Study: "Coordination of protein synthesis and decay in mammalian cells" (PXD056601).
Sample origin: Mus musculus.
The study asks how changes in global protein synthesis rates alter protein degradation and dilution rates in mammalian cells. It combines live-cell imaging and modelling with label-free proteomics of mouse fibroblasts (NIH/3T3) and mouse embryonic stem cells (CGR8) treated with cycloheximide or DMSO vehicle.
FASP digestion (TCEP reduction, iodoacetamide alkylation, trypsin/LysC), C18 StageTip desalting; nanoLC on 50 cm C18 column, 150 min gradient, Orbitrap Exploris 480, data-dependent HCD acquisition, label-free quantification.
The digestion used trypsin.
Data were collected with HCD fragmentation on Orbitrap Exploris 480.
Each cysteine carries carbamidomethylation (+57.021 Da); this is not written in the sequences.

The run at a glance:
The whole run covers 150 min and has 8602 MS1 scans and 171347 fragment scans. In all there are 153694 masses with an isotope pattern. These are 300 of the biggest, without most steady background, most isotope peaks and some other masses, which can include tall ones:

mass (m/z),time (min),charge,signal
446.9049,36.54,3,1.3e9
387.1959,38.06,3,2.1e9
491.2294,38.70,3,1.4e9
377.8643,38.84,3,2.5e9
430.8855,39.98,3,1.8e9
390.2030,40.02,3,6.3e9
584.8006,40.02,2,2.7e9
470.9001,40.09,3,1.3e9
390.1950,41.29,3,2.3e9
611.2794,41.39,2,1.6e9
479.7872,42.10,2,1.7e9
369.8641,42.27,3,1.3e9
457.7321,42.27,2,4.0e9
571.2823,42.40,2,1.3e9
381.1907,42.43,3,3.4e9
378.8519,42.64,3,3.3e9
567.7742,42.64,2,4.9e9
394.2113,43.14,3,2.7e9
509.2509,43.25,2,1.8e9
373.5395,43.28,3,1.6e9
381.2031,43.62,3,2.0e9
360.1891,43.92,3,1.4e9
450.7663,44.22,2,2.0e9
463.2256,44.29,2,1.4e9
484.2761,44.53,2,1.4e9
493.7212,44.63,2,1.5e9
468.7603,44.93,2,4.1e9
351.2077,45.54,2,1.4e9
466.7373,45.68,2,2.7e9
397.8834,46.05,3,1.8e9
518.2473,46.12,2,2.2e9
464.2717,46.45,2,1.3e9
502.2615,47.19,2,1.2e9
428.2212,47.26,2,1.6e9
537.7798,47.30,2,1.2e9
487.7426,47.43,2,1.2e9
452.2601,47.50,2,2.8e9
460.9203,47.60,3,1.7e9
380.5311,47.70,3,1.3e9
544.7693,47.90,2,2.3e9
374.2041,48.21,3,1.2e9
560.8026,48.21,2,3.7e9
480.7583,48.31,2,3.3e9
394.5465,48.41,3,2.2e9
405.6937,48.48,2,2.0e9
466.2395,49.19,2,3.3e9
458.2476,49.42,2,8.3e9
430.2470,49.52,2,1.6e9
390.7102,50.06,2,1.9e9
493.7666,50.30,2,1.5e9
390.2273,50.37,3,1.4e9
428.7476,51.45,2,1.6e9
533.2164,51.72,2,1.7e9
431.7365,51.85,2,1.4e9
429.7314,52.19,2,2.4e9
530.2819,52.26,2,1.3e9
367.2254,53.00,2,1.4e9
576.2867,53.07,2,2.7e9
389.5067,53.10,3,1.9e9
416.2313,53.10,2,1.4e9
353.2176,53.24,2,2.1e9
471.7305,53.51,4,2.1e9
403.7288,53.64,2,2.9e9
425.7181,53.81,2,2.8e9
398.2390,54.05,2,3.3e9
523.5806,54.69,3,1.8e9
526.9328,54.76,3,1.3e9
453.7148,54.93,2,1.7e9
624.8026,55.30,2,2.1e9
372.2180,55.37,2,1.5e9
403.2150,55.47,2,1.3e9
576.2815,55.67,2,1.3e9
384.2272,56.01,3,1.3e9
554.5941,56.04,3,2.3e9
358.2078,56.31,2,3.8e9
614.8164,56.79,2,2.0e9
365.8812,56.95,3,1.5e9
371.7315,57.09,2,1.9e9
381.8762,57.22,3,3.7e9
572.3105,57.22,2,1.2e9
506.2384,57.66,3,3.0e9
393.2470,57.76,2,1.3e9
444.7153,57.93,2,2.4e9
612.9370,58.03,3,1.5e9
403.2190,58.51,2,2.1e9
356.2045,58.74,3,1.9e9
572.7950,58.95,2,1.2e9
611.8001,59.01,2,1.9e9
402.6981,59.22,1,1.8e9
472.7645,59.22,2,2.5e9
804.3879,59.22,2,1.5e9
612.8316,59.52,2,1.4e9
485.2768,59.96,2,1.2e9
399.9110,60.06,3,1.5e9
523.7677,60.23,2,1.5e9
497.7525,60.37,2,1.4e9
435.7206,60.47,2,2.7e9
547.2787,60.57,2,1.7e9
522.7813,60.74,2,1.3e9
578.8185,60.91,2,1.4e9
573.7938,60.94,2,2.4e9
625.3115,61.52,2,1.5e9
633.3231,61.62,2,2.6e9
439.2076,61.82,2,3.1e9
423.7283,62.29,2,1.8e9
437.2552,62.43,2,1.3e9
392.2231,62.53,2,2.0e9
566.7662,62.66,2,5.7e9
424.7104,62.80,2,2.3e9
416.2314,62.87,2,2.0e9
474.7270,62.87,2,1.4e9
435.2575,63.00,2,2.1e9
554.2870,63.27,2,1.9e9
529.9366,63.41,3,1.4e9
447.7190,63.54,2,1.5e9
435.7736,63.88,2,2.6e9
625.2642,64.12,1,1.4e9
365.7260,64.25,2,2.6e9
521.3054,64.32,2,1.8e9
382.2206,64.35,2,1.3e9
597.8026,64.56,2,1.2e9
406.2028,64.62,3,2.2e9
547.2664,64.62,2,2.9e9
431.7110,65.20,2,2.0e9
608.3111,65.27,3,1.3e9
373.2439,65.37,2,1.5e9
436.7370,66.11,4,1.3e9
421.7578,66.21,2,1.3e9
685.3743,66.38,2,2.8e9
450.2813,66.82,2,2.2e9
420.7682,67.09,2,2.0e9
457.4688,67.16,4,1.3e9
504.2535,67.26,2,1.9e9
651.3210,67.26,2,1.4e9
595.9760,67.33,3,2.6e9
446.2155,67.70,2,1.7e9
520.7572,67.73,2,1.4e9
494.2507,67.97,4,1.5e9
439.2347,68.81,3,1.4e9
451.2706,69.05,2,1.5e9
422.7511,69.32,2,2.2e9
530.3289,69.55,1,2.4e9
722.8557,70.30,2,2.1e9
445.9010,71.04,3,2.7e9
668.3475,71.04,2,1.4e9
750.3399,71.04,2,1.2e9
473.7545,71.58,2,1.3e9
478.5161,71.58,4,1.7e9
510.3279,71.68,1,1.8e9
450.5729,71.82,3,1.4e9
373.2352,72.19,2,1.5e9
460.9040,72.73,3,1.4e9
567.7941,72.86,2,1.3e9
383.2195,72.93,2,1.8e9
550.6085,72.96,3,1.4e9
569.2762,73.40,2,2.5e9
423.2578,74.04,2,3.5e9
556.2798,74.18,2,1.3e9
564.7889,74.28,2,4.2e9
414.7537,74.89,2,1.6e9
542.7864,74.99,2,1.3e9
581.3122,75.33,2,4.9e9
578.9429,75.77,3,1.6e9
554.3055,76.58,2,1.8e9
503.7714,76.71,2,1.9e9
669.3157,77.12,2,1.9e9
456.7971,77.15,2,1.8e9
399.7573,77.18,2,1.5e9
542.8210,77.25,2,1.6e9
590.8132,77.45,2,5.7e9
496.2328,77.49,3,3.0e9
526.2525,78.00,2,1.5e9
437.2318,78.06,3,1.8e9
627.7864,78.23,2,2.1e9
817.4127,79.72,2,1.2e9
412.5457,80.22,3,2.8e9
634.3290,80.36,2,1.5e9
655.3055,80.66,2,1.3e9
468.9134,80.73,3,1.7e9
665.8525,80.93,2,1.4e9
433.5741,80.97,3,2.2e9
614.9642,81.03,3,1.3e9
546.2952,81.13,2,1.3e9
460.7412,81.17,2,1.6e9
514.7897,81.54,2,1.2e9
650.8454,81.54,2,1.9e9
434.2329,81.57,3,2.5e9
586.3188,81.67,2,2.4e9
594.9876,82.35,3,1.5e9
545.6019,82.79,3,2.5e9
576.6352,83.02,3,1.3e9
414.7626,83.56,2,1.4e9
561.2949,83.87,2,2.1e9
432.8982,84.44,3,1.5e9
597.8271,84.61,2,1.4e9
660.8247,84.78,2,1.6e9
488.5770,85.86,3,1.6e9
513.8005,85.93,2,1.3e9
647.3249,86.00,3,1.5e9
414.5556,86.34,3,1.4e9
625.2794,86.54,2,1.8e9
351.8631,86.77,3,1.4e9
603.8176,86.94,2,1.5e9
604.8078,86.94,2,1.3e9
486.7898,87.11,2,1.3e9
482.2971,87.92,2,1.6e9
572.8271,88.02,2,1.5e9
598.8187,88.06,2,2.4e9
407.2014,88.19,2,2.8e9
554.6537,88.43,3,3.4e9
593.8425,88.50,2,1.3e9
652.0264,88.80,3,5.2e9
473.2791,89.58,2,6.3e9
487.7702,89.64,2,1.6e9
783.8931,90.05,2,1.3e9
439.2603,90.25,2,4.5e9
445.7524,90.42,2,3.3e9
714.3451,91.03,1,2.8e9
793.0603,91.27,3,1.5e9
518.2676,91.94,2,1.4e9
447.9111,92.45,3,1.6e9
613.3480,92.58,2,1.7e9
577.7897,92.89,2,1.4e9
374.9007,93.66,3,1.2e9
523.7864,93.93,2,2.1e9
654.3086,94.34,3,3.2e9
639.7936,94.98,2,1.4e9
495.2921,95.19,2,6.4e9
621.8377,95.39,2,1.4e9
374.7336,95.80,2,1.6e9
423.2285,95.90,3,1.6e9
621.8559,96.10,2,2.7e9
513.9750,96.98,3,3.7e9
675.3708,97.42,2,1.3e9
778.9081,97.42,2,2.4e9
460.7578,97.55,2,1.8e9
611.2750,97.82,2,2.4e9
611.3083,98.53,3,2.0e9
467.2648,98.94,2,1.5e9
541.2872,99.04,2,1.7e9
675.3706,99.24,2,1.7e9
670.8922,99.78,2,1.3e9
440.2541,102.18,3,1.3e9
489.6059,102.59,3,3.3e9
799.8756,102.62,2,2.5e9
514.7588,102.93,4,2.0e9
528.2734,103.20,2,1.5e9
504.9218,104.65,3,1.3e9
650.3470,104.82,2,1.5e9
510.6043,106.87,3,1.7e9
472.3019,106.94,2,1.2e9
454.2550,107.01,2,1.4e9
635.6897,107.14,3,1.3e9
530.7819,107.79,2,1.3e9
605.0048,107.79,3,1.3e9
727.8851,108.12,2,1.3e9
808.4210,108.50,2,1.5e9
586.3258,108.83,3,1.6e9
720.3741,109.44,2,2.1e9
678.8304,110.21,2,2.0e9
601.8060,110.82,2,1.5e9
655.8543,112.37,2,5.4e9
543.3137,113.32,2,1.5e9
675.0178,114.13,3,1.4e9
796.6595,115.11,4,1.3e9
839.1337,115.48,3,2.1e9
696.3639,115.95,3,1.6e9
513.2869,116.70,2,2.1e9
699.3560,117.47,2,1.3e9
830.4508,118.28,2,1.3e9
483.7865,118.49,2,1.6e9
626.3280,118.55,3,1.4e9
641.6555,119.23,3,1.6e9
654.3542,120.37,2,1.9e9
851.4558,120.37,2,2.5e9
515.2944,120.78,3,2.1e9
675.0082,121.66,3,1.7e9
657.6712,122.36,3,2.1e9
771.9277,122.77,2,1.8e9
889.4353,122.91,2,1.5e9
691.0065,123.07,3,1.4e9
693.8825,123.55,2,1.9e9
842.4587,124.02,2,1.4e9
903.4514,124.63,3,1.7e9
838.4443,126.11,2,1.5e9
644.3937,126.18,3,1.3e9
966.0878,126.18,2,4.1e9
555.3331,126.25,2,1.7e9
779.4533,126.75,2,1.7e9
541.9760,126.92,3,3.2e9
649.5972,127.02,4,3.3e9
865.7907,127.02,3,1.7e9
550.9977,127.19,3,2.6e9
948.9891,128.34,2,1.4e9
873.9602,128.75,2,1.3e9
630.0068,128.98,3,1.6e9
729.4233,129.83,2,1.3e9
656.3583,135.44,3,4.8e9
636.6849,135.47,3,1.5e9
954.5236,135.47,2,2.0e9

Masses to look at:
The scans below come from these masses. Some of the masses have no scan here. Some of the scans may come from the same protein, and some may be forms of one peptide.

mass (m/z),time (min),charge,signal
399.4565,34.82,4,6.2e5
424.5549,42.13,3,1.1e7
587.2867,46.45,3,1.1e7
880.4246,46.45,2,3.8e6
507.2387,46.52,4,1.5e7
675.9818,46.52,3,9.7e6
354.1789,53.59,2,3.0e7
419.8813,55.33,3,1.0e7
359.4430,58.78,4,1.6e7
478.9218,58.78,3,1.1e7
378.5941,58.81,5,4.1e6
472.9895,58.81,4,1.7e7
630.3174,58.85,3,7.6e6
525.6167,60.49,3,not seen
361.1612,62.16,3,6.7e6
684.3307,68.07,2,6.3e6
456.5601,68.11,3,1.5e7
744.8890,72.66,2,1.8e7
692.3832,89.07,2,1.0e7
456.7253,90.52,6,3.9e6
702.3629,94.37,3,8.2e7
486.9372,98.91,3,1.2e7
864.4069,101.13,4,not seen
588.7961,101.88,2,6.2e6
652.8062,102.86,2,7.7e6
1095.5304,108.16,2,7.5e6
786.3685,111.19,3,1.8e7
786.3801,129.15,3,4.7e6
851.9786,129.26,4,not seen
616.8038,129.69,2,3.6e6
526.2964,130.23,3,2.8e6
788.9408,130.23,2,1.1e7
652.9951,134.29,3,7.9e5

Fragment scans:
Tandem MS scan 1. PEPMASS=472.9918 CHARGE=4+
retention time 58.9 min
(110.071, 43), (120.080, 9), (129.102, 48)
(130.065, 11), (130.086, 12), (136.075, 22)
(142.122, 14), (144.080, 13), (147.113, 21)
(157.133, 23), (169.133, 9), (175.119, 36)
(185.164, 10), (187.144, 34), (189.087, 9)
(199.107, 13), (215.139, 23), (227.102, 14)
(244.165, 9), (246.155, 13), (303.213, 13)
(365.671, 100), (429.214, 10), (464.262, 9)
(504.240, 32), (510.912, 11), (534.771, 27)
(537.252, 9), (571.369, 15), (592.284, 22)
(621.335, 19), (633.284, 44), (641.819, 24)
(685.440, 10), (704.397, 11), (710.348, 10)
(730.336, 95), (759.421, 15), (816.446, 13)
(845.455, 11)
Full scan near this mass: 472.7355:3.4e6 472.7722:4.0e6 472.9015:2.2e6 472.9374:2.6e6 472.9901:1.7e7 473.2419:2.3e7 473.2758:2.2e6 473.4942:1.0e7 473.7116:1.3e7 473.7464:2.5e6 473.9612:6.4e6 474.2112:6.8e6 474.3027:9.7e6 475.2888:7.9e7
Proposed sequence: GAVIEHVDHSGMRPLDR
Conf.: 0.90
Close rivals: none found
Source protein: Protein TANC1 (Tanc1, Q0VGY8)
Fragment assignments: Imm-H 110.071; y_1 175.119; y_9^2 534.771; y_10^2 592.284; y_11^2 641.819; y_12^2 710.348

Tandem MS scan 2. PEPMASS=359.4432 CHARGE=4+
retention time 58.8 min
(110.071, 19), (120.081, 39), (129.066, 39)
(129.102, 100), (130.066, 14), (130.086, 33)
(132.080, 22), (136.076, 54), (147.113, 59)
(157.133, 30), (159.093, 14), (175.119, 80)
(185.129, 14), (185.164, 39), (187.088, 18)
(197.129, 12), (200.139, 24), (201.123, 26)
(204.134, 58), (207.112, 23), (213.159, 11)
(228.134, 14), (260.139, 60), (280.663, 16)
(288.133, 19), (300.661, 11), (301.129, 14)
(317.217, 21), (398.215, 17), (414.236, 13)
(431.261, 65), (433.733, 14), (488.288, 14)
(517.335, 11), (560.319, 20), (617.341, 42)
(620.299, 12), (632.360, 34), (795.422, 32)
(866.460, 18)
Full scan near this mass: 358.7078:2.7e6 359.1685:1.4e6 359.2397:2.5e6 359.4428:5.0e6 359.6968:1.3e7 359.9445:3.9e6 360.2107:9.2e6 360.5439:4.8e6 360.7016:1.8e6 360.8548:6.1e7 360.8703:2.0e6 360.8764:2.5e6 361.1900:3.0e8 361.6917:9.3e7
Proposed sequence: QQTMELGHHILK
Conf.: 0.60
Close rivals: DVKPDNFLMGLGK via the M+1 peak (0.05); another sequence or form (0.35)
More than one sequence is compatible with the scan.
Source protein: Protein TANC1 (Tanc1, Q0VGY8), if the peptide is right
Fragment assignments (best match): Imm-H 110.071; y_1-H2O 129.102; y_1-NH3 130.086; y_1 147.113
Likely also present: VLAYDKLEK [z=3] - b_2 213.159; y_4 517.335; y_5 632.360; y_6 795.422; y_7 866.460

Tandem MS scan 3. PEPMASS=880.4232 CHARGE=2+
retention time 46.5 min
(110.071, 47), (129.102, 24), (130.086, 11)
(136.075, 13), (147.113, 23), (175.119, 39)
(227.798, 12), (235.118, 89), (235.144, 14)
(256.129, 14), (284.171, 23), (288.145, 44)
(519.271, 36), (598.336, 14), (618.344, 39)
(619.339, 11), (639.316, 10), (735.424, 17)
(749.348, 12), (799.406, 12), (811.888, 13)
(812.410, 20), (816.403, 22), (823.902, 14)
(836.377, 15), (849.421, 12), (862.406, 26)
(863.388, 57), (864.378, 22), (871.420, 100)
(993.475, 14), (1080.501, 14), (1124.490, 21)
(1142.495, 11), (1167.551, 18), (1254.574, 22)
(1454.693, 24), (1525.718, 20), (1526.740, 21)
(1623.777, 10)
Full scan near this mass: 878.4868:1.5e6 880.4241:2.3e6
Proposed sequence: HPASLSSSGSSGSPSSSIK
Conf.: 0.99
Close rivals: none found
Source protein: Protein TANC1 (Tanc1, Q0VGY8)
Fragment assignments: Imm-H 110.071; y_1-H2O 129.102; y_1-NH3 130.086; y_1 147.113; b_2 235.118; PAS internal 256.129; b_3-H2O 288.145; y_6 618.344; b_8-H2O 749.348; y_18^2 811.888; y_9 849.421; precursor-H2O^2 871.420; y_11 993.475; y_12 1080.501; b_13-H2O 1124.490; b_13 1142.495; y_13 1167.551; y_14 1254.574; y_16 1454.693; y_17 1525.718

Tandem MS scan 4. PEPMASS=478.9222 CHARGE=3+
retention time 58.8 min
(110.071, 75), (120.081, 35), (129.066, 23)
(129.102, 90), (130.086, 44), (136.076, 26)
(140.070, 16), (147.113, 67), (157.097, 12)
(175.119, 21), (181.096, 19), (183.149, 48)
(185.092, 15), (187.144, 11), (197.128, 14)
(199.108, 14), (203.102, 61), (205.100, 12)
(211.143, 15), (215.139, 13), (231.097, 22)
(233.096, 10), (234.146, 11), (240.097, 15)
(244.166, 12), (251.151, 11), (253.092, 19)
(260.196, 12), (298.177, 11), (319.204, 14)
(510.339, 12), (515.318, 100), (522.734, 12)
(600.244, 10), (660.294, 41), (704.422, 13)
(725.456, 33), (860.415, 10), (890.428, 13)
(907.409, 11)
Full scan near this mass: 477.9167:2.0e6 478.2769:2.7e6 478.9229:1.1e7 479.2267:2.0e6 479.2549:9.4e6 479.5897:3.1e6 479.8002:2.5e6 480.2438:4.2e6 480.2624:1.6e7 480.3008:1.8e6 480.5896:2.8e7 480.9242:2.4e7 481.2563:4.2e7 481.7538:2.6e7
Proposed sequence: QQTMELGHHILK
Conf.: 0.90
Close rivals: none found
Source protein: Protein TANC1 (Tanc1, Q0VGY8)
Fragment assignments: Imm-H 110.071; y_1-H2O 129.102; y_1-NH3 130.086; y_1 147.113; y_3^2 187.144; b_2-NH3 240.097; y_2 260.196; y_4 510.339; b_9-H2O^2 522.734; b_5-H2O 600.244; y_6 704.422; b_8-H2O 907.409

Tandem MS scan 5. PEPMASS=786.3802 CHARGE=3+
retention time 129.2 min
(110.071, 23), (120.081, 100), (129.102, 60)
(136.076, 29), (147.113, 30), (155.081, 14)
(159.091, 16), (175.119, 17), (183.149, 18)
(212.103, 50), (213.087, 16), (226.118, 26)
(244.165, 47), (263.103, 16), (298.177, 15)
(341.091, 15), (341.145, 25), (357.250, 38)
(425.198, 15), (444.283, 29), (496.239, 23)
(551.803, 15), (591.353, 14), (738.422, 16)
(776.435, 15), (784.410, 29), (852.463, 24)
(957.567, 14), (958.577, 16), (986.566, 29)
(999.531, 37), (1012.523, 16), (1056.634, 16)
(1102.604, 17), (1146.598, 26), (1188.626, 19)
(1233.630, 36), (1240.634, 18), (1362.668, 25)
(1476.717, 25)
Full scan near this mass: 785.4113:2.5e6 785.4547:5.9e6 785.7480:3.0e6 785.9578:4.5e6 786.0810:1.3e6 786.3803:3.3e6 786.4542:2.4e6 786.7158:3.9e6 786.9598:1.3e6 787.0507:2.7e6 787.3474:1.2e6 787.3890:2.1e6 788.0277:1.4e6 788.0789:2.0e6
Proposed sequence: QCCVLFDFVSDPLSDLKWK
Conf.: 0.60
Close rivals: another sequence or form (0.40)
Source protein: Serine/threonine-protein phosphatase 2A 56 kDa regulatory subunit gamma isoform (Ppp2r5c, Q60996), if the peptide is right
Fragment assignments: Imm-F 120.081; y_1-H2O 129.102; y_1 147.113; Imm-W 159.091; PLS internal 298.177; y_6 776.435; y_8 986.566; y_10 1188.626

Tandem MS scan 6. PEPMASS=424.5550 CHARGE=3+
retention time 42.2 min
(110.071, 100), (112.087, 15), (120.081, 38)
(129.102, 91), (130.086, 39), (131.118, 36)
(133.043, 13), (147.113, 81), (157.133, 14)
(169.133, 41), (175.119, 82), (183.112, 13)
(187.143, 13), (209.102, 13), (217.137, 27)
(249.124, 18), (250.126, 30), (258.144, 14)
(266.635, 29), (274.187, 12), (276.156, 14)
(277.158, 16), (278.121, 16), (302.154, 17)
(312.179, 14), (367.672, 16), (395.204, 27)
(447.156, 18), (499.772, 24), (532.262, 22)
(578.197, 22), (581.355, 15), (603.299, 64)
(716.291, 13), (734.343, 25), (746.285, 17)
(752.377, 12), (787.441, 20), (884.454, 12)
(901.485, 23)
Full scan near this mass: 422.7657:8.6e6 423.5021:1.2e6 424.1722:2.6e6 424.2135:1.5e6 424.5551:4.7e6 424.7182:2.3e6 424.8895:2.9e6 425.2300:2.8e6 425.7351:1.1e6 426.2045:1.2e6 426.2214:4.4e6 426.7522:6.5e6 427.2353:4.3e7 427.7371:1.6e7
Proposed sequence: LCPNNQEIKR
Conf.: 0.90
Close rivals: none found
Source protein: Protein TANC1 (Tanc1, Q0VGY8)
Fragment assignments: Imm-R-NH3 112.087; Imm-C(cam) 133.043; y_1 175.119; y_8^2 499.772; y_6 787.441; y_7-NH3 884.454; y_7 901.485

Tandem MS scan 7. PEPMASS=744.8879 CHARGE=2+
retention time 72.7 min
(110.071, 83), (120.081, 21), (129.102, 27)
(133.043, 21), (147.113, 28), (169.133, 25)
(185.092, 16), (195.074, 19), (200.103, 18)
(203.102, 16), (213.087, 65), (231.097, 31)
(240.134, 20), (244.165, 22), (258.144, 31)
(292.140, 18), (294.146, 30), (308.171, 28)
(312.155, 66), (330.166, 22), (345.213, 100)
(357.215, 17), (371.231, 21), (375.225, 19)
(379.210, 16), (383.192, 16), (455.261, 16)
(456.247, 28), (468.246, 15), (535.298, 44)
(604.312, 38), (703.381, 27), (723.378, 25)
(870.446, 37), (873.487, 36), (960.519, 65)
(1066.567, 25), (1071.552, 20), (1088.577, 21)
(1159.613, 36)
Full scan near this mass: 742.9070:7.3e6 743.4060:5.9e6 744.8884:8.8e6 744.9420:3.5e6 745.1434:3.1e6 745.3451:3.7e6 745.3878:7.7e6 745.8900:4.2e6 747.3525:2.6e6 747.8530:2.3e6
Proposed sequence: ETVAQSGLVMQPTK
Conf.: 0.99
Close rivals: none found
Source protein: Protein TANC1 (Tanc1, Q0VGY8)
Fragment assignments: y_1-H2O 129.102; y_1 147.113; AQ internal 200.103; a_2 203.102; b_2-H2O 213.087; b_2 231.097; SGL-H2O internal 240.134; SGL internal 258.144; b_3-H2O 312.155; b_3 330.166; y_3 345.213; SGLV internal 357.215; b_4-H2O 383.192; y_4-H2O 455.261; y_4-NH3 456.247; y_5 604.312; y_6 703.381; y_8 873.487; y_9 960.519; y_10-NH3 1071.552; y_10 1088.577; y_11 1159.613
Likely also present: LGHASTNQSDTSHLLNQTGGSSGEDCPVFSTPGHPK [z=5] - y_2 244.165; b_3 308.171; b_4 379.210; y_5 535.298; y_7 723.378; y_8 870.446; y_10 1066.567

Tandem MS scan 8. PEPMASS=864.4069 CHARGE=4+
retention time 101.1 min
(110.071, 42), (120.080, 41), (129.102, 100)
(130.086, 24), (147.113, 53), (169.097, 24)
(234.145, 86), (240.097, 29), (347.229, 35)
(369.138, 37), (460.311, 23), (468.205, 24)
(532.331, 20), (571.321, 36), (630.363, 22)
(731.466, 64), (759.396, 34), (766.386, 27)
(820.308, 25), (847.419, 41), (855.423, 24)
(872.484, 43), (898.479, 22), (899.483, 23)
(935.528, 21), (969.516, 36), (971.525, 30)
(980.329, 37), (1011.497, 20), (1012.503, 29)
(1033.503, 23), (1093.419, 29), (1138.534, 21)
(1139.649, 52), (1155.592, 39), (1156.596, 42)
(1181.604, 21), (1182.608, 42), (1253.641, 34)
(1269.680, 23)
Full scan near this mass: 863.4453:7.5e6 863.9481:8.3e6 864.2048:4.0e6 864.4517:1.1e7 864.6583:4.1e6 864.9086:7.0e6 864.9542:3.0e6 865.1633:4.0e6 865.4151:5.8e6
Proposed sequence: KESESCDCLQGFQ[Ammonia-loss]LTHSLGGGTGSGM[Oxidation]GTLLISK
Conf.: 0.15
Close rivals: KESESCDCLQ[Ammonia-loss]GFQLTHSLGGGTGSGM[Oxidation]GTLLISK (0.15); another sequence or form (0.70)
Too few site-determining ions to place the modification firmly.
Source protein: Tubulin beta-2A chain (Tubb2a, Q7TMM9) (or a close relative), if the peptide is right
Fragment assignments (best match): Imm-H 110.071; Imm-F 120.080; y_1-H2O 129.102; y_1-NH3 130.086; y_1 147.113; y_2 234.145; y_3 347.229; y_4 460.311; y_7 731.466; y_9 935.528

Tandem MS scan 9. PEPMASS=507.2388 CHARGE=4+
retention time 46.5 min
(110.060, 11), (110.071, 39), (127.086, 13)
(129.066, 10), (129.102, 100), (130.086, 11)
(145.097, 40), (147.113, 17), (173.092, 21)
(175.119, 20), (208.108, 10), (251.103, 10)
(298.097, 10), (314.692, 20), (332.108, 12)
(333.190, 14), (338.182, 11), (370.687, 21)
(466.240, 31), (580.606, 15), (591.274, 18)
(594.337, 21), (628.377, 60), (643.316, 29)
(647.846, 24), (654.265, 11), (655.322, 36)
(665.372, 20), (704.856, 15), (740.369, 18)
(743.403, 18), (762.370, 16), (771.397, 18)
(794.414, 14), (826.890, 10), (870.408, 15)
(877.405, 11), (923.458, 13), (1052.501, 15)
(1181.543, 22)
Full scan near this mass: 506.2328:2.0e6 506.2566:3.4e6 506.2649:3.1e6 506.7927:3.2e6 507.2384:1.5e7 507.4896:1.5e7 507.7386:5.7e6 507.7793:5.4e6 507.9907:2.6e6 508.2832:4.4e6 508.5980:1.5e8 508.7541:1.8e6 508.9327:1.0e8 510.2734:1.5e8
Proposed sequence: ATNSEDVKEEEEAKQYR
Conf.: 0.99
Close rivals: none found
Source protein: 1-phosphatidylinositol 4,5-bisphosphate phosphodiesterase beta-3 (Plcb3, P51432)
Fragment assignments: a_2 145.097; b_2 173.092; y_1 175.119; SED internal 332.108; y_5^2 333.190; y_2 338.182; y_3 466.240; y_14^3 580.606; y_9^2 591.274; y_4 594.337; y_10^2 655.322; y_5 665.372; y_11^2 704.856; y_12^2 762.370; y_6 794.414; y_13^2 826.890; y_14^2 870.408; y_7 923.458; y_8 1052.501; y_9 1181.543

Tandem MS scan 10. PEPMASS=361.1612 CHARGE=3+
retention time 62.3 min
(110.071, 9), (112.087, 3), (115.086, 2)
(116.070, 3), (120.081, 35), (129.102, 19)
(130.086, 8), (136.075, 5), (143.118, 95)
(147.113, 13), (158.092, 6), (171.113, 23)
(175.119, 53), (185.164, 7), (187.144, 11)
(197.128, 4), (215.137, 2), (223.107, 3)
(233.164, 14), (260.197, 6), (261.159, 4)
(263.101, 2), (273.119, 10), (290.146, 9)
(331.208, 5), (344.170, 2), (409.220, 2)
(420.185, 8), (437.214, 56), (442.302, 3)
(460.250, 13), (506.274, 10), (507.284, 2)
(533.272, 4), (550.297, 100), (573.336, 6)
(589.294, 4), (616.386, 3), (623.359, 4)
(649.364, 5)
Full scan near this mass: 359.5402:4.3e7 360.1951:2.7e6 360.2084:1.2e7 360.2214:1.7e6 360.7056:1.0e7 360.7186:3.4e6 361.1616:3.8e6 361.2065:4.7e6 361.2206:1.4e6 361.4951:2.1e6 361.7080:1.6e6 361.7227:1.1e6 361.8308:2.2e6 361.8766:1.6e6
Proposed sequence: MFCHPSFR
Conf.: 0.90
Close rivals: none found
Source protein: Protein TANC1 (Tanc1, Q0VGY8)
Fragment assignments: Imm-H 110.071; Imm-R-NH3 112.087; Imm-F 120.081; y_1-NH3 158.092; y_1 175.119; y_3 409.220; y_4 506.274

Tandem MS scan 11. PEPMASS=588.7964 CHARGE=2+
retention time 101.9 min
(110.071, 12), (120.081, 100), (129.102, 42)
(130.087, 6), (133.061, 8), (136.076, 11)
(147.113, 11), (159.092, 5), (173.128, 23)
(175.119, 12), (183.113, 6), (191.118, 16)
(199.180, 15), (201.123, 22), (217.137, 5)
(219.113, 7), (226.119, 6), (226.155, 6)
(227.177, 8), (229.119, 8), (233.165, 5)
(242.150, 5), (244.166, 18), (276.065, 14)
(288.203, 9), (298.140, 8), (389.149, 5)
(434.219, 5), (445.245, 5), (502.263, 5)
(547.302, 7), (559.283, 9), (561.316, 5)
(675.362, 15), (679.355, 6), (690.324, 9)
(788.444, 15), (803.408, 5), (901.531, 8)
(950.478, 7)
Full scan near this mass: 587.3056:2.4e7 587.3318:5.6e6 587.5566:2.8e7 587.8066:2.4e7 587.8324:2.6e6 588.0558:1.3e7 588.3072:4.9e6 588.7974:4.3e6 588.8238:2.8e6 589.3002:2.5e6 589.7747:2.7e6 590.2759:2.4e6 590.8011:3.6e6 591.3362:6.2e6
Proposed sequence: DCLLQIVCR
Conf.: 0.99
Close rivals: none found
Source protein: Pleckstrin homology domain-containing family B member 2 (Plekhb2, Q9QZC7)
Fragment assignments: y_1 175.119; b_2 276.065; b_3 389.149; y_3 434.219; y_4 547.302; y_5 675.362; y_6 788.444; y_7 901.531

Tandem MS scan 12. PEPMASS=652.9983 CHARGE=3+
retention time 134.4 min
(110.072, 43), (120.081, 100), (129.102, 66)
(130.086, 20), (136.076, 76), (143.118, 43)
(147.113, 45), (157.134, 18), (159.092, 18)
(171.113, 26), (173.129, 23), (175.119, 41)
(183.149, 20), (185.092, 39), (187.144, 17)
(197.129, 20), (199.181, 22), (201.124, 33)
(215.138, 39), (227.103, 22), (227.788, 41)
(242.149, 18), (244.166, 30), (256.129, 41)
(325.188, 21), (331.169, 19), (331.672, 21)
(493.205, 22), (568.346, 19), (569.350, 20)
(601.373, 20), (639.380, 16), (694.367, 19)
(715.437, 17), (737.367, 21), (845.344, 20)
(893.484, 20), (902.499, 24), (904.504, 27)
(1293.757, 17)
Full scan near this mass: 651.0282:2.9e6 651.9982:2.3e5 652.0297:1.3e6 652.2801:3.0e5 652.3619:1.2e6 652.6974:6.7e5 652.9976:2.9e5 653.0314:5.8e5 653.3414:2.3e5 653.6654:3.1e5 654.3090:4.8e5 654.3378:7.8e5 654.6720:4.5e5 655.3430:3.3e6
Proposed sequence: [Acetyl]-AAAVEPEVEDPLWSFVR
Conf.: 0.90
Close rivals: none found
Source protein: Protein N-lysine methyltransferase METTL21D (Vcpkmt, Q8C436)
Fragment assignments: Imm-F 120.081; Imm-W 159.092; y_1 175.119; b_2 185.092; AAV internal 242.149; b_3 256.129; y_5 694.367; y_12^2 737.367; y_7 904.504

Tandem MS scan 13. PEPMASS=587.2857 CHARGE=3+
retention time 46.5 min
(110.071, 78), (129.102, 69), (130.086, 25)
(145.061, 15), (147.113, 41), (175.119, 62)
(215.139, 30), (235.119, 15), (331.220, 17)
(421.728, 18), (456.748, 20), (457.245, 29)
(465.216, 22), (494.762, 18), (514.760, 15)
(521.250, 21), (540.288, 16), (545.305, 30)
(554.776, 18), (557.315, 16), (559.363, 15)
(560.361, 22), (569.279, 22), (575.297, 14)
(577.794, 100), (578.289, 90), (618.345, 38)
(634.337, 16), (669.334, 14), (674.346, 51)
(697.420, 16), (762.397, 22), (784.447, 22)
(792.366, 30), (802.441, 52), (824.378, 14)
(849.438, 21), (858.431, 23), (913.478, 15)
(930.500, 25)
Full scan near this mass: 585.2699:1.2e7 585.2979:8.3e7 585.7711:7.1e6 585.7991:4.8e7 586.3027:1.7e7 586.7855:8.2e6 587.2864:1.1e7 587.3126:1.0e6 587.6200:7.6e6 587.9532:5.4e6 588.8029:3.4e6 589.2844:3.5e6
Same neutral mass as scan 3, in a different charge state and at about the same time. Shared peaks include scan 3's b_2, y_1, y_6 and y_9.
Proposed sequence: HPASLSSSGSSGSPSSSIK
Conf.: 0.90
Close rivals: none found
Source protein: Protein TANC1 (Tanc1, Q0VGY8)
Fragment assignments: Imm-H 110.071; y_1-H2O 129.102; y_1-NH3 130.086; y_1 147.113; b_2 235.119; b_6-H2O 575.297; y_6 618.345; y_8 762.397; y_9 849.438

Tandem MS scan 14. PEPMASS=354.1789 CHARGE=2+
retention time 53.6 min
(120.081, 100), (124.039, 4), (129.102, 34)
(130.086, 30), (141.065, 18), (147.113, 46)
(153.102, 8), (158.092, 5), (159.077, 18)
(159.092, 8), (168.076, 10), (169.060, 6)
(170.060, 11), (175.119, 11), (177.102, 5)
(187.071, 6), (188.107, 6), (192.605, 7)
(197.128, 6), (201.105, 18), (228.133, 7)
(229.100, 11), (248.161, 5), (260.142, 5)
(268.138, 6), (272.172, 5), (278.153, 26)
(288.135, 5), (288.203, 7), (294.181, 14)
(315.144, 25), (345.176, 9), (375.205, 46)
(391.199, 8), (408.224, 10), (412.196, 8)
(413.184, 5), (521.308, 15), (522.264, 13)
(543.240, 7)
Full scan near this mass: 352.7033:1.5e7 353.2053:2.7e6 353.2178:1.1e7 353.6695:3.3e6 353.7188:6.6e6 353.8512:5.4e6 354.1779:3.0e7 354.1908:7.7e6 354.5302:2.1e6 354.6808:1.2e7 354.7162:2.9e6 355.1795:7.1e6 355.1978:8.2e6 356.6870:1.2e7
Proposed sequence: GGAYSPR
Conf.: 0.55
Close rivals: another sequence or form (0.45)
Fragment assignments: a_3 158.092; b_3-H2O 168.076; y_1 175.119; y_2 272.172; precursor-H2O^2 345.176; y_4 522.264

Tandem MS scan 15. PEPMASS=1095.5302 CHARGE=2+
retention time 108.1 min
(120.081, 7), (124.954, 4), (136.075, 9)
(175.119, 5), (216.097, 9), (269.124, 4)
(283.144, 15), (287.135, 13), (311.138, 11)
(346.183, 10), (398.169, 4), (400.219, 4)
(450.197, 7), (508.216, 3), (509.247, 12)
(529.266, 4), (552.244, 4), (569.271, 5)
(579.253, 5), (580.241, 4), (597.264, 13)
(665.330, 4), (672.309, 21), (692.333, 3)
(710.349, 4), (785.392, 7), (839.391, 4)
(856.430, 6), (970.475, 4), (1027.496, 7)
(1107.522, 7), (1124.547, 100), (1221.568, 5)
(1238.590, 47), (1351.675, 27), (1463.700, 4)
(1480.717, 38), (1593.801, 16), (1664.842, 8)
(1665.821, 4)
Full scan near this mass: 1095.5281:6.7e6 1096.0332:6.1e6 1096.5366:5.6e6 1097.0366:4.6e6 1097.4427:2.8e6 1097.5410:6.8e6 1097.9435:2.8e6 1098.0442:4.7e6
Proposed sequence: FYSQAIELNPGNAIYYGNR
Conf.: 0.99
Close rivals: none found
Source protein: Serine/threonine-protein phosphatase 5 (Ppp5c, Q60676)
Fragment assignments: Imm-F 120.081; Imm-Y 136.075; y_1 175.119; SQ internal 216.097; NPG internal 269.124; a_2 283.144; SQA internal 287.135; b_2 311.138; y_3 346.183; b_3 398.169; SQAI internal 400.219; YSQA internal 450.197; b_4-H2O 508.216; y_4 509.247; a_5 569.271; b_5-H2O 579.253; b_5-NH3 580.241; b_5 597.264; y_5 672.309; b_6-H2O 692.333; b_6 710.349; y_6 785.392; b_7 839.391; y_7 856.430; y_8 970.475; y_9 1027.496; y_10-NH3 1107.522; y_10 1124.547; y_11-NH3 1221.568; y_11 1238.590; y_12 1351.675; y_13-NH3 1463.700; y_13 1480.717; y_14 1593.801; y_15 1664.842

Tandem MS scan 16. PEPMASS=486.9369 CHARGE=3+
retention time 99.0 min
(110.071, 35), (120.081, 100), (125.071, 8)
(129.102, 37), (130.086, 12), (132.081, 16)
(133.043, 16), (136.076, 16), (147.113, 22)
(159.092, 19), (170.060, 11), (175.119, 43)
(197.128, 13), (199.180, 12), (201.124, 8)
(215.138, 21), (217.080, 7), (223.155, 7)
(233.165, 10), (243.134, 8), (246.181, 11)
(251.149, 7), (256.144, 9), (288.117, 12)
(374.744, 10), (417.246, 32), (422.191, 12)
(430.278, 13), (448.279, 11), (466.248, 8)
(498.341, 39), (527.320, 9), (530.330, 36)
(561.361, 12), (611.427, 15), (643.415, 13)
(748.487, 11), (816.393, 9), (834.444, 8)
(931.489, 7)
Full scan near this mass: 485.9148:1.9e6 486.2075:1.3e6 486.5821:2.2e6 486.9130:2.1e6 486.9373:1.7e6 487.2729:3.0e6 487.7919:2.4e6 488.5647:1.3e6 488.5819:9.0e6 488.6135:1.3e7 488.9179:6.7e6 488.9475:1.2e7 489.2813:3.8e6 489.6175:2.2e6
Proposed sequence: GKVEICELLLER
Conf.: 0.90
Close rivals: none found
Source protein: Protein TANC1 (Tanc1, Q0VGY8)
Fragment assignments: Imm-C(cam) 133.043; y_1 175.119; y_3 417.246; b_5 527.320; y_4 530.330; y_5 643.415; b_7 816.393

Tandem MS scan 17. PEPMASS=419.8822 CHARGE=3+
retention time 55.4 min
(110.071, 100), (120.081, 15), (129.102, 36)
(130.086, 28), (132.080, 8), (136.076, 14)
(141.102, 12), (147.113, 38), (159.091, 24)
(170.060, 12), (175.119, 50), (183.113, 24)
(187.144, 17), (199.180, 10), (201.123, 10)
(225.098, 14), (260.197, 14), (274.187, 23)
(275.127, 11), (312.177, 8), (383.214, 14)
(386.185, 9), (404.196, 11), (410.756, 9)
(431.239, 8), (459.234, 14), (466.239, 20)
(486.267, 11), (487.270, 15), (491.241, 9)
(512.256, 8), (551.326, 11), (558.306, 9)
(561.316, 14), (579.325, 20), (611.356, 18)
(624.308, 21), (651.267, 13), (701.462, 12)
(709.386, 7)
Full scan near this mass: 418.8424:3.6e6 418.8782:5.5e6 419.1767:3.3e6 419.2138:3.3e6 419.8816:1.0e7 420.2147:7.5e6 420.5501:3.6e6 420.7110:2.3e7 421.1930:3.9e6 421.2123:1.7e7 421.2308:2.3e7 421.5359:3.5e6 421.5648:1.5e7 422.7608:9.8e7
Proposed sequence: [Gln->pyro-Glu]-QPLHVSTEAHR
Conf.: 0.99
Close rivals: none found
Source protein: Protein TANC1 (Tanc1, Q0VGY8)
Fragment assignments: Imm-H 110.071; y_1 175.119; y_2 312.177; y_3 383.214; a_4 431.239; b_4 459.234; y_4 512.256; b_5 558.306

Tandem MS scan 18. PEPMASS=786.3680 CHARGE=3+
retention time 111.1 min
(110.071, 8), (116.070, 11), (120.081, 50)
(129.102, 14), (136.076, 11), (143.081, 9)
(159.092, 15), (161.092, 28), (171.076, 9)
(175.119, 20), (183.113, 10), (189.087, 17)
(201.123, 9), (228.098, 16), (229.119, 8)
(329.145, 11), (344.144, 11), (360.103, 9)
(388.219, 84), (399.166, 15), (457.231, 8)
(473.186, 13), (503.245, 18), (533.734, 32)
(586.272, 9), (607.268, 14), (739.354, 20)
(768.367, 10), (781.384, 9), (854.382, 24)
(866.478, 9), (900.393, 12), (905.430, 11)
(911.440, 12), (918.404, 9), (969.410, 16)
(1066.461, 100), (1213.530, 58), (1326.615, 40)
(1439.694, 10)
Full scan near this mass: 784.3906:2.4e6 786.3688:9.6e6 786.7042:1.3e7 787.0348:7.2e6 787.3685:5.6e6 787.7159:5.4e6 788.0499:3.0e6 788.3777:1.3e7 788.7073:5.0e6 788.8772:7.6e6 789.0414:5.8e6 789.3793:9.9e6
Proposed sequence: TSGTVEDDLIIFPDDCEFKR
Conf.: 0.90
Close rivals: none found
Source protein: Proteasomal ubiquitin receptor ADRM1 (Adrm1, Q9JKV1)
Fragment assignments: Imm-F 120.081; a_2 161.092; b_2-H2O 171.076; y_1 175.119; TV-H2O internal 183.113; b_2 189.087; TV internal 201.123; b_3-H2O 228.098; VE internal 229.119; b_4-H2O 329.145; VED internal 344.144; EDD internal 360.103; DDLI internal 457.231; EDDL internal 473.186; y_8^2 533.734; y_9^2 607.268; y_5 739.354; y_6 854.382; b_9-H2O 900.393; b_9 918.404; y_7 969.410; y_8 1066.461; y_9 1213.530; y_10 1326.615; y_11 1439.694

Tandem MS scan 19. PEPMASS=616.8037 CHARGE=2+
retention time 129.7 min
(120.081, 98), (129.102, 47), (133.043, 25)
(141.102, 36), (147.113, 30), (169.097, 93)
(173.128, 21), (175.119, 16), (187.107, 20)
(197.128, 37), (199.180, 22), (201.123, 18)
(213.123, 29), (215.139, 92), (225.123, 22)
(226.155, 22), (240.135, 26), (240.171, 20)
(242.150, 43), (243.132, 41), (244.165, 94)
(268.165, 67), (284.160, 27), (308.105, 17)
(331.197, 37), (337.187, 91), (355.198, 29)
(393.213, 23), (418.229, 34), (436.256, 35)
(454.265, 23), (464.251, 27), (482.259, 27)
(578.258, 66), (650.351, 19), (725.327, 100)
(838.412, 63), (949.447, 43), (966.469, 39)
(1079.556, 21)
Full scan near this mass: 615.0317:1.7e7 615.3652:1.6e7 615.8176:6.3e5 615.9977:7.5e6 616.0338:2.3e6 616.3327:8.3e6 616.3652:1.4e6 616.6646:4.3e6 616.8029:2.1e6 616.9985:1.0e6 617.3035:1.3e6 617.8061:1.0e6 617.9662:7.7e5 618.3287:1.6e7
Proposed sequence: [Acetyl]-AVALLDDWCK
Conf.: 0.90
Close rivals: none found
Source protein: Paraneoplastic antigen-like protein 5 (Pnma5, Q5DTT8)
Fragment assignments: y_1-H2O 129.102; Imm-C(cam) 133.043; y_1 147.113; b_2 213.123; b_3 284.160; y_7 949.447
Likely also present: ELAPAVSVLQLFCSSPK [z=3] - b_2 243.132; y_2 244.165; y_3 331.197; y_4 418.229; b_5 482.259; y_5 578.258; y_6 725.327; y_7 838.412; y_8 966.469; y_9 1079.556

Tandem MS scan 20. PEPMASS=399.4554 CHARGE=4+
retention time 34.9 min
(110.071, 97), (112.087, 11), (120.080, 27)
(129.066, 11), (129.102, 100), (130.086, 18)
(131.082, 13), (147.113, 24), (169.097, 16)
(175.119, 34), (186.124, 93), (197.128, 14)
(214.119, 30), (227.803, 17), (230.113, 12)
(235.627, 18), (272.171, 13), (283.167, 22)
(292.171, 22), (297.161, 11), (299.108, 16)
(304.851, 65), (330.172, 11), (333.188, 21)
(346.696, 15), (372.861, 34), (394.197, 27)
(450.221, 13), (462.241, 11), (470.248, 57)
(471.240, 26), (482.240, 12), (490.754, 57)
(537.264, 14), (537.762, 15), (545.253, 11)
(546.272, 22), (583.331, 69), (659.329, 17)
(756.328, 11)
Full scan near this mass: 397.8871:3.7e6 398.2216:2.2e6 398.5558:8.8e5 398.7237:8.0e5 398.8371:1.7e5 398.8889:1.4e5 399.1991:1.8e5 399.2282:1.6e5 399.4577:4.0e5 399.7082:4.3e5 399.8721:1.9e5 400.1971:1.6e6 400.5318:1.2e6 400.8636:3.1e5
Proposed sequence: GTTQVQGGTAEHRPR
Conf.: 0.90
Close rivals: none found
Source protein: Protein TANC1 (Tanc1, Q0VGY8)
Fragment assignments: Imm-H 110.071; Imm-R-NH3 112.087; a_2 131.082; y_1 175.119; GTA internal 230.113; y_2 272.171; y_4^2 283.167; y_8^2 462.241; y_9-NH3^2 482.240; y_9^2 490.754; y_10-NH3^2 546.272

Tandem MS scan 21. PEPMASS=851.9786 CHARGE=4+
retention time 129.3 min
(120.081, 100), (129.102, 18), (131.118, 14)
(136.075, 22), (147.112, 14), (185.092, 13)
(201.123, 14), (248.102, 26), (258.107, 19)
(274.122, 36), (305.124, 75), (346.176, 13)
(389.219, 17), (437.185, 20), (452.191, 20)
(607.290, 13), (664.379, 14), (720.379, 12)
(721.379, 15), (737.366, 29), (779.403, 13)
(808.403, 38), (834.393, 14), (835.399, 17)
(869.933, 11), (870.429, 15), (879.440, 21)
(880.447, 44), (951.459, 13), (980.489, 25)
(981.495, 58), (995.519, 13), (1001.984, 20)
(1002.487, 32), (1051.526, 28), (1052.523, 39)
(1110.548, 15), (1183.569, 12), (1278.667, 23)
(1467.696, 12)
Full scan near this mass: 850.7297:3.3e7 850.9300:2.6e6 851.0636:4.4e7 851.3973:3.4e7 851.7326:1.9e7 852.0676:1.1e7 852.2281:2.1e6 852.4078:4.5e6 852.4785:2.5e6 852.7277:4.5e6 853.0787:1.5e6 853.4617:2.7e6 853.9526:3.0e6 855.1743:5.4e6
Proposed sequence: FAPYKPQEILLKPLLFEVPSITTDSVFVGR
Conf.: 0.60
Close rivals: another sequence or form (0.40)
Source protein: Protein TANC1 (Tanc1, Q0VGY8), if the peptide is right
Fragment assignments: Imm-F 120.081; Imm-Y 136.075; PYK internal 389.219; y_6 664.379; y_7 779.403; y_8 880.447; y_9 981.495; y_12 1278.667
Likely also present: LCYVALDFEQEMATAASSSSLEK [z=3] - y_1 147.112; b_2 274.122; b_3 437.185; b_5 607.290; y_7 737.366; y_8 808.403; b_7 835.399; y_9 879.440; y_10 980.489; y_11 1051.526

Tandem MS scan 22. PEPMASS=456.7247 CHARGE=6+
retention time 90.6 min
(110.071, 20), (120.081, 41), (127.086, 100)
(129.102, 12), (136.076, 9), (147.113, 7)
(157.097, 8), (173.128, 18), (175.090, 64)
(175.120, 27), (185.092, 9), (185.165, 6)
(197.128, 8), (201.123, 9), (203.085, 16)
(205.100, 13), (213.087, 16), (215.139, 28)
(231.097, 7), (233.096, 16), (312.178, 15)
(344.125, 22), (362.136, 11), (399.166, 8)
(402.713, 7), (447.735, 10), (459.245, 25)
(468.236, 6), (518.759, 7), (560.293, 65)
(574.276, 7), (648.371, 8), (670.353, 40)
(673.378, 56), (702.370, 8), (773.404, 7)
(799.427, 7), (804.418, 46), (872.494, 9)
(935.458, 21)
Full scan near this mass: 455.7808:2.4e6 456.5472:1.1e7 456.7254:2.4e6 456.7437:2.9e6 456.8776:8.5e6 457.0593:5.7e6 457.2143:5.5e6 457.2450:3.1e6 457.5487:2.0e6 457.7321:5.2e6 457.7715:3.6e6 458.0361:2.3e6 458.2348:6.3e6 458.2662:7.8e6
Proposed sequence: LSLDDFPDNKDIHSDLHAYVQHR
Conf.: 0.60
Close rivals: another sequence or form (0.40)
Source protein: Protein TANC1 (Tanc1, Q0VGY8), if the peptide is right
Fragment assignments: Imm-H 110.071; Imm-F 120.081; Imm-Y 136.076; a_2 173.128; y_1 175.120; b_2 201.123; y_2 312.178; y_5 702.370; y_6 773.404

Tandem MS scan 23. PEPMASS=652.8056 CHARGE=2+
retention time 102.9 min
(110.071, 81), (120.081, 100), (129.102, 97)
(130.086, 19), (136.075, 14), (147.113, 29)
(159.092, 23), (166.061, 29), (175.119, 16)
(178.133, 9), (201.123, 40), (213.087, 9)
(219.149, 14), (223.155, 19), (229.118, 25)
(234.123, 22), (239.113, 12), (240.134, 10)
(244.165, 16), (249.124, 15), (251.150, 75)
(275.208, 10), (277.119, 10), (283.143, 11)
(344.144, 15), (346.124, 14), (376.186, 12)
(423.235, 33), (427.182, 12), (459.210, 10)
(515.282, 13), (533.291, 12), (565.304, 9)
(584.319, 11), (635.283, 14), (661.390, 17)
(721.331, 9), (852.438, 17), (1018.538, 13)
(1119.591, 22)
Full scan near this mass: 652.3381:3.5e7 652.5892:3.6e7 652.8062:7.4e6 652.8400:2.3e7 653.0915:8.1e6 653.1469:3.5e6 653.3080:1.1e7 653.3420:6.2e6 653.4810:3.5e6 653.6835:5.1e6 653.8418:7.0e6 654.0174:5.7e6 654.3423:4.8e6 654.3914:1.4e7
Proposed sequence: unidentified

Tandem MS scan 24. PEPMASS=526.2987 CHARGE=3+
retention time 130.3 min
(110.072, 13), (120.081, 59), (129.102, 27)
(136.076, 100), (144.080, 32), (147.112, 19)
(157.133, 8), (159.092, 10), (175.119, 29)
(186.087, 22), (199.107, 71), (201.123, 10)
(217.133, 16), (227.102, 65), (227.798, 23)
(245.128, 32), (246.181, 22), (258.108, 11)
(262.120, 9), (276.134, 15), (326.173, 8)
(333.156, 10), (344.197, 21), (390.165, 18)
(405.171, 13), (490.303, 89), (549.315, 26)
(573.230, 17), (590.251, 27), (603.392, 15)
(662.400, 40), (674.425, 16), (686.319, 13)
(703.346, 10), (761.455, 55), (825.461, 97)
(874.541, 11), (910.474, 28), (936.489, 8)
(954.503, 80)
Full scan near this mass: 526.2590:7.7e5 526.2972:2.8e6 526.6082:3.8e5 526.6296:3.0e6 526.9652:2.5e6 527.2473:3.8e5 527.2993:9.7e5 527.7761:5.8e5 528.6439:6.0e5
Proposed sequence: ANFQEIISALPFVK
Conf.: 0.90
Close rivals: none found
Source protein: Protein TANC1 (Tanc1, Q0VGY8)
Fragment assignments: Imm-F 120.081; y_1-H2O 129.102; y_1 147.112; b_2 186.087; y_2 246.181; b_3 333.156; PFV internal 344.197; y_4 490.303; b_5-NH3 573.230; b_5 590.251; y_5 603.392; y_6 674.425; b_6-NH3 686.319; b_6 703.346; y_7 761.455; y_8 874.541

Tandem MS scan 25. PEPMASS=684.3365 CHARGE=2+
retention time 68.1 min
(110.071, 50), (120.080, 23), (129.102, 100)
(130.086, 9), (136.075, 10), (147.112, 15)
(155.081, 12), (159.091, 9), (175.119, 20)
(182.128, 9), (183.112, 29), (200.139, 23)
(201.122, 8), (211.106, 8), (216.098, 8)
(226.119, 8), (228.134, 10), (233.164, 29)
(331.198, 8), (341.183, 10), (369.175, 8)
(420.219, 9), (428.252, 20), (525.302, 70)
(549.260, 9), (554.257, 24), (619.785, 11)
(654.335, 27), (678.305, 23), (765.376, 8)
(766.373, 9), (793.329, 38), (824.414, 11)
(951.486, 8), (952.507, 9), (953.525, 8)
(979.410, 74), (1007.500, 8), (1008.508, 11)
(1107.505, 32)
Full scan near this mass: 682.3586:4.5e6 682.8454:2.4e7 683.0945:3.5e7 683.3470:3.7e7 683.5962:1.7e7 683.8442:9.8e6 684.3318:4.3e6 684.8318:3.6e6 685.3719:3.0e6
Proposed sequence: FIKWDEEASSR
Conf.: 0.90
Close rivals: none found
Source protein: 1-phosphatidylinositol 4,5-bisphosphate phosphodiesterase beta-3 (Plcb3, P51432)
Fragment assignments: Imm-F 120.080; Imm-W 159.091; y_1 175.119; a_2 233.164; y_4 420.219; y_5 549.260; y_9^2 554.257; y_6 678.305; y_7 793.329; y_8 979.410; y_9 1107.505

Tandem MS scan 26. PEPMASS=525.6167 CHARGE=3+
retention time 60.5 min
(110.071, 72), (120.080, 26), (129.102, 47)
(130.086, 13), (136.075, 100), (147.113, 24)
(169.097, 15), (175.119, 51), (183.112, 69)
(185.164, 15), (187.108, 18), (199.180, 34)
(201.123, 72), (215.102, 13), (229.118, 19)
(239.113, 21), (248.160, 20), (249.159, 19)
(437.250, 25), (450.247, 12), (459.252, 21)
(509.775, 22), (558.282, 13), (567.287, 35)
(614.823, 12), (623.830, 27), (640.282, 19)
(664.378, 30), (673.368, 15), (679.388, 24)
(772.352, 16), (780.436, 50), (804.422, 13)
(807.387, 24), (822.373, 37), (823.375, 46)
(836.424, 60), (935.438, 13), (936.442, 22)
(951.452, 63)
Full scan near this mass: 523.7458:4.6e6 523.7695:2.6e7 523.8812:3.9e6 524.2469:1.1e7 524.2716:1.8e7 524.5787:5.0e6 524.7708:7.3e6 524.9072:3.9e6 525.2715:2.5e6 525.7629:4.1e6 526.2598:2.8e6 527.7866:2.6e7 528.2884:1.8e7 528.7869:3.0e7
Proposed sequence: EVVLDTHTTQFKR via the M+1 peak
Conf.: 0.99
Close rivals: none found
Source protein: 1-phosphatidylinositol 4,5-bisphosphate phosphodiesterase beta-3 (Plcb3, P51432)
Fragment assignments: Imm-H 110.071; Imm-F 120.080; y_1 175.119; a_2 201.123; b_2 229.118; y_7-H2O^2 450.247; y_7^2 459.252; y_8^2 509.775; y_9-H2O^2 558.282; y_9^2 567.287; y_10-H2O^2 614.823; y_10^2 623.830; y_11^2 673.368; y_5 679.388; y_6 780.436

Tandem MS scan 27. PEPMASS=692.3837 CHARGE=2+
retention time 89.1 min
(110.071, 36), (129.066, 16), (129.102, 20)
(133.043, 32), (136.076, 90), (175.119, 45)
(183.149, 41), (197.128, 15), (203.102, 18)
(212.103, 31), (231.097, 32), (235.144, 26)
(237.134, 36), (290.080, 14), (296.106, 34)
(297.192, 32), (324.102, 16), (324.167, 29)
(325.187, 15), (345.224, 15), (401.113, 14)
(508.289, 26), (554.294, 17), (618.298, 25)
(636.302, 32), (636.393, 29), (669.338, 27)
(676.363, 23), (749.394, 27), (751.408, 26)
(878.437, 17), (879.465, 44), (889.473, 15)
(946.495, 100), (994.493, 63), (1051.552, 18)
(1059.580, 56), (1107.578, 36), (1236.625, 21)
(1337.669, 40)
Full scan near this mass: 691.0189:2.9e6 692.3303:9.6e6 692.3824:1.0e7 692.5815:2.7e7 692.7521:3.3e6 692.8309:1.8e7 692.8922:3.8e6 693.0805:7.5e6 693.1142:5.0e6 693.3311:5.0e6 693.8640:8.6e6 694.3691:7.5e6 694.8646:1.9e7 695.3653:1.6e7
Proposed sequence: GGPILGNVTISAER
Conf.: 0.90
Close rivals: none found
Source protein: Mitotic-spindle organizing protein 2 (Mzt2, Q9CQ25)
Fragment assignments: y_1 175.119; b_3 212.103; a_4 297.192; b_4 325.187; y_6 676.363; y_8 889.473; y_9 946.495; y_10 1059.580
Likely also present: VHSPSGALEECYVTEIDQDKYAVR [z=4] - b_2 237.134; b_3 324.167; y_3 345.224; y_4 508.289; b_8 749.394; y_6 751.408; b_9 878.437; y_7 879.465; y_8 994.493; y_9 1107.578; y_10 1236.625; y_11 1337.669

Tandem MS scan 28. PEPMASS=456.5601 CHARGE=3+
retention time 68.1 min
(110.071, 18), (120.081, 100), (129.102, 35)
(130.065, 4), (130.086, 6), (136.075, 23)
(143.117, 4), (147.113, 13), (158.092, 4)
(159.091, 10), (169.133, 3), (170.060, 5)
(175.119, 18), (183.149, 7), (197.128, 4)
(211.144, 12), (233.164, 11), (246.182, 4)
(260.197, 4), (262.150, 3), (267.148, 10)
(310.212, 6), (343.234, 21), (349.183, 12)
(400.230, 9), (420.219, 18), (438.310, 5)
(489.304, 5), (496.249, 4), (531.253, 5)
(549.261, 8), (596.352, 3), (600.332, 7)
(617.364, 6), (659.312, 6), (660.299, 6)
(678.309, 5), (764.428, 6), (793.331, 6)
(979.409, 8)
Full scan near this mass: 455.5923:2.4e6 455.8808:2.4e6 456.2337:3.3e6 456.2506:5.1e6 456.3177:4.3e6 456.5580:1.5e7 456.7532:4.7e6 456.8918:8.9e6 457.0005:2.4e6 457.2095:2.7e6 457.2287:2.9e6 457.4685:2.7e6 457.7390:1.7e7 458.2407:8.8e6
The same neutral mass as scan 25, in a different charge state and at about the same time. The peaks in common include scan 25's y_1, y_4, y_5, y_6, y_7 and y_8.
Proposed sequence: FIKWDEEASSR
Conf.: 0.90
Close rivals: none found
Source protein: 1-phosphatidylinositol 4,5-bisphosphate phosphodiesterase beta-3 (Plcb3, P51432)
Fragment assignments: Imm-F 120.081; y_1-NH3 158.092; Imm-W 159.091; y_1 175.119; a_2 233.164; y_2 262.150; y_3 349.183; y_4 420.219; y_5-H2O 531.253; y_5 549.261; y_6-H2O 660.299; y_6 678.309; y_7 793.331; y_8 979.409

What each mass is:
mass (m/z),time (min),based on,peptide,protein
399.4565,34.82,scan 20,GTTQVQGGTAEHRPR,Tanc1
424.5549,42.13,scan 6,LCPNNQEIKR,Tanc1
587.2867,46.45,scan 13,HPASLSSSGSSGSPSSSIK,Tanc1
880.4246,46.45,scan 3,HPASLSSSGSSGSPSSSIK,Tanc1
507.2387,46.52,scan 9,ATNSEDVKEEEEAKQYR,Plcb3
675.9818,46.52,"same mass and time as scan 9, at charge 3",ATNSEDVKEEEEAKQYR,Plcb3
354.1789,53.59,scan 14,GGAYSPR (uncertain),-
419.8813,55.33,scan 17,[Gln->pyro-Glu]-QPLHVSTEAHR,Tanc1
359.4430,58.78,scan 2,QQTMELGHHILK (uncertain),"Tanc1, if the peptide is right"
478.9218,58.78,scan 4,QQTMELGHHILK,Tanc1
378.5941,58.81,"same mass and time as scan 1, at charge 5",GAVIEHVDHSGMRPLDR,Tanc1
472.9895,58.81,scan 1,GAVIEHVDHSGMRPLDR,Tanc1
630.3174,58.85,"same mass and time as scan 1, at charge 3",GAVIEHVDHSGMRPLDR,Tanc1
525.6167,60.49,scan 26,EVVLDTHTTQFKR via the M+1 peak,Plcb3
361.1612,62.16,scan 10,MFCHPSFR,Tanc1
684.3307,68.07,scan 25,FIKWDEEASSR,Plcb3
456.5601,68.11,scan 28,FIKWDEEASSR,Plcb3
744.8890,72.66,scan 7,ETVAQSGLVMQPTK,Tanc1
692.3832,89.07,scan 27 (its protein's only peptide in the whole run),GGPILGNVTISAER,Mzt2 (rests on one peptide)
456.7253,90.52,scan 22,LSLDDFPDNKDIHSDLHAYVQHR (uncertain),"Tanc1, if the peptide is right"
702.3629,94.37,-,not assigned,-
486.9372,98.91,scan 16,GKVEICELLLER,Tanc1
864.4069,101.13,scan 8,KESESCDCLQGFQ[Ammonia-loss]LTHSLGGGTGSGM[Oxidation]GTLLISK (only a guess),"Tubb2a (or a close relative), if the peptide is right"
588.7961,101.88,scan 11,DCLLQIVCR,Plekhb2
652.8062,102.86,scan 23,not assigned,-
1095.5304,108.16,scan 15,FYSQAIELNPGNAIYYGNR,Ppp5c
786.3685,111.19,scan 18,TSGTVEDDLIIFPDDCEFKR,Adrm1
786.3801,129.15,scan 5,QCCVLFDFVSDPLSDLKWK (uncertain),"Ppp2r5c, if the peptide is right"
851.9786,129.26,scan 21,FAPYKPQEILLKPLLFEVPSITTDSVFVGR (uncertain),"Tanc1, if the peptide is right"
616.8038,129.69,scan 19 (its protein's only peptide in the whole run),[Acetyl]-AVALLDDWCK,Pnma5 (rests on one peptide)
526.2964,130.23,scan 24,ANFQEIISALPFVK,Tanc1
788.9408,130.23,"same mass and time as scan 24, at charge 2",ANFQEIISALPFVK,Tanc1
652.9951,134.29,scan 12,[Acetyl]-AAAVEPEVEDPLWSFVR,Vcpkmt

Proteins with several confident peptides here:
- Scans 1, 3, 4, 6, 7, 10, 13, 16, 17, 20 and 24: 10 peptides of Protein TANC1 (Tanc1, Q0VGY8). These scans cover residues 628-641, 808-815, 854-865, 1087-1098, 1231-1247, 1396-1405, 1513-1526, 1653-1671, 1702-1716 and 1829-1839 of its 1856 residues. Scans 2, 21 and 22 may belong here too.
- Scans 9, 25, 26 and 28: 3 peptides of 1-phosphatidylinositol 4,5-bisphosphate phosphodiesterase beta-3 (Plcb3, P51432). These scans cover residues 28-38, 1016-1032 and 1070-1082 of its 1234 residues.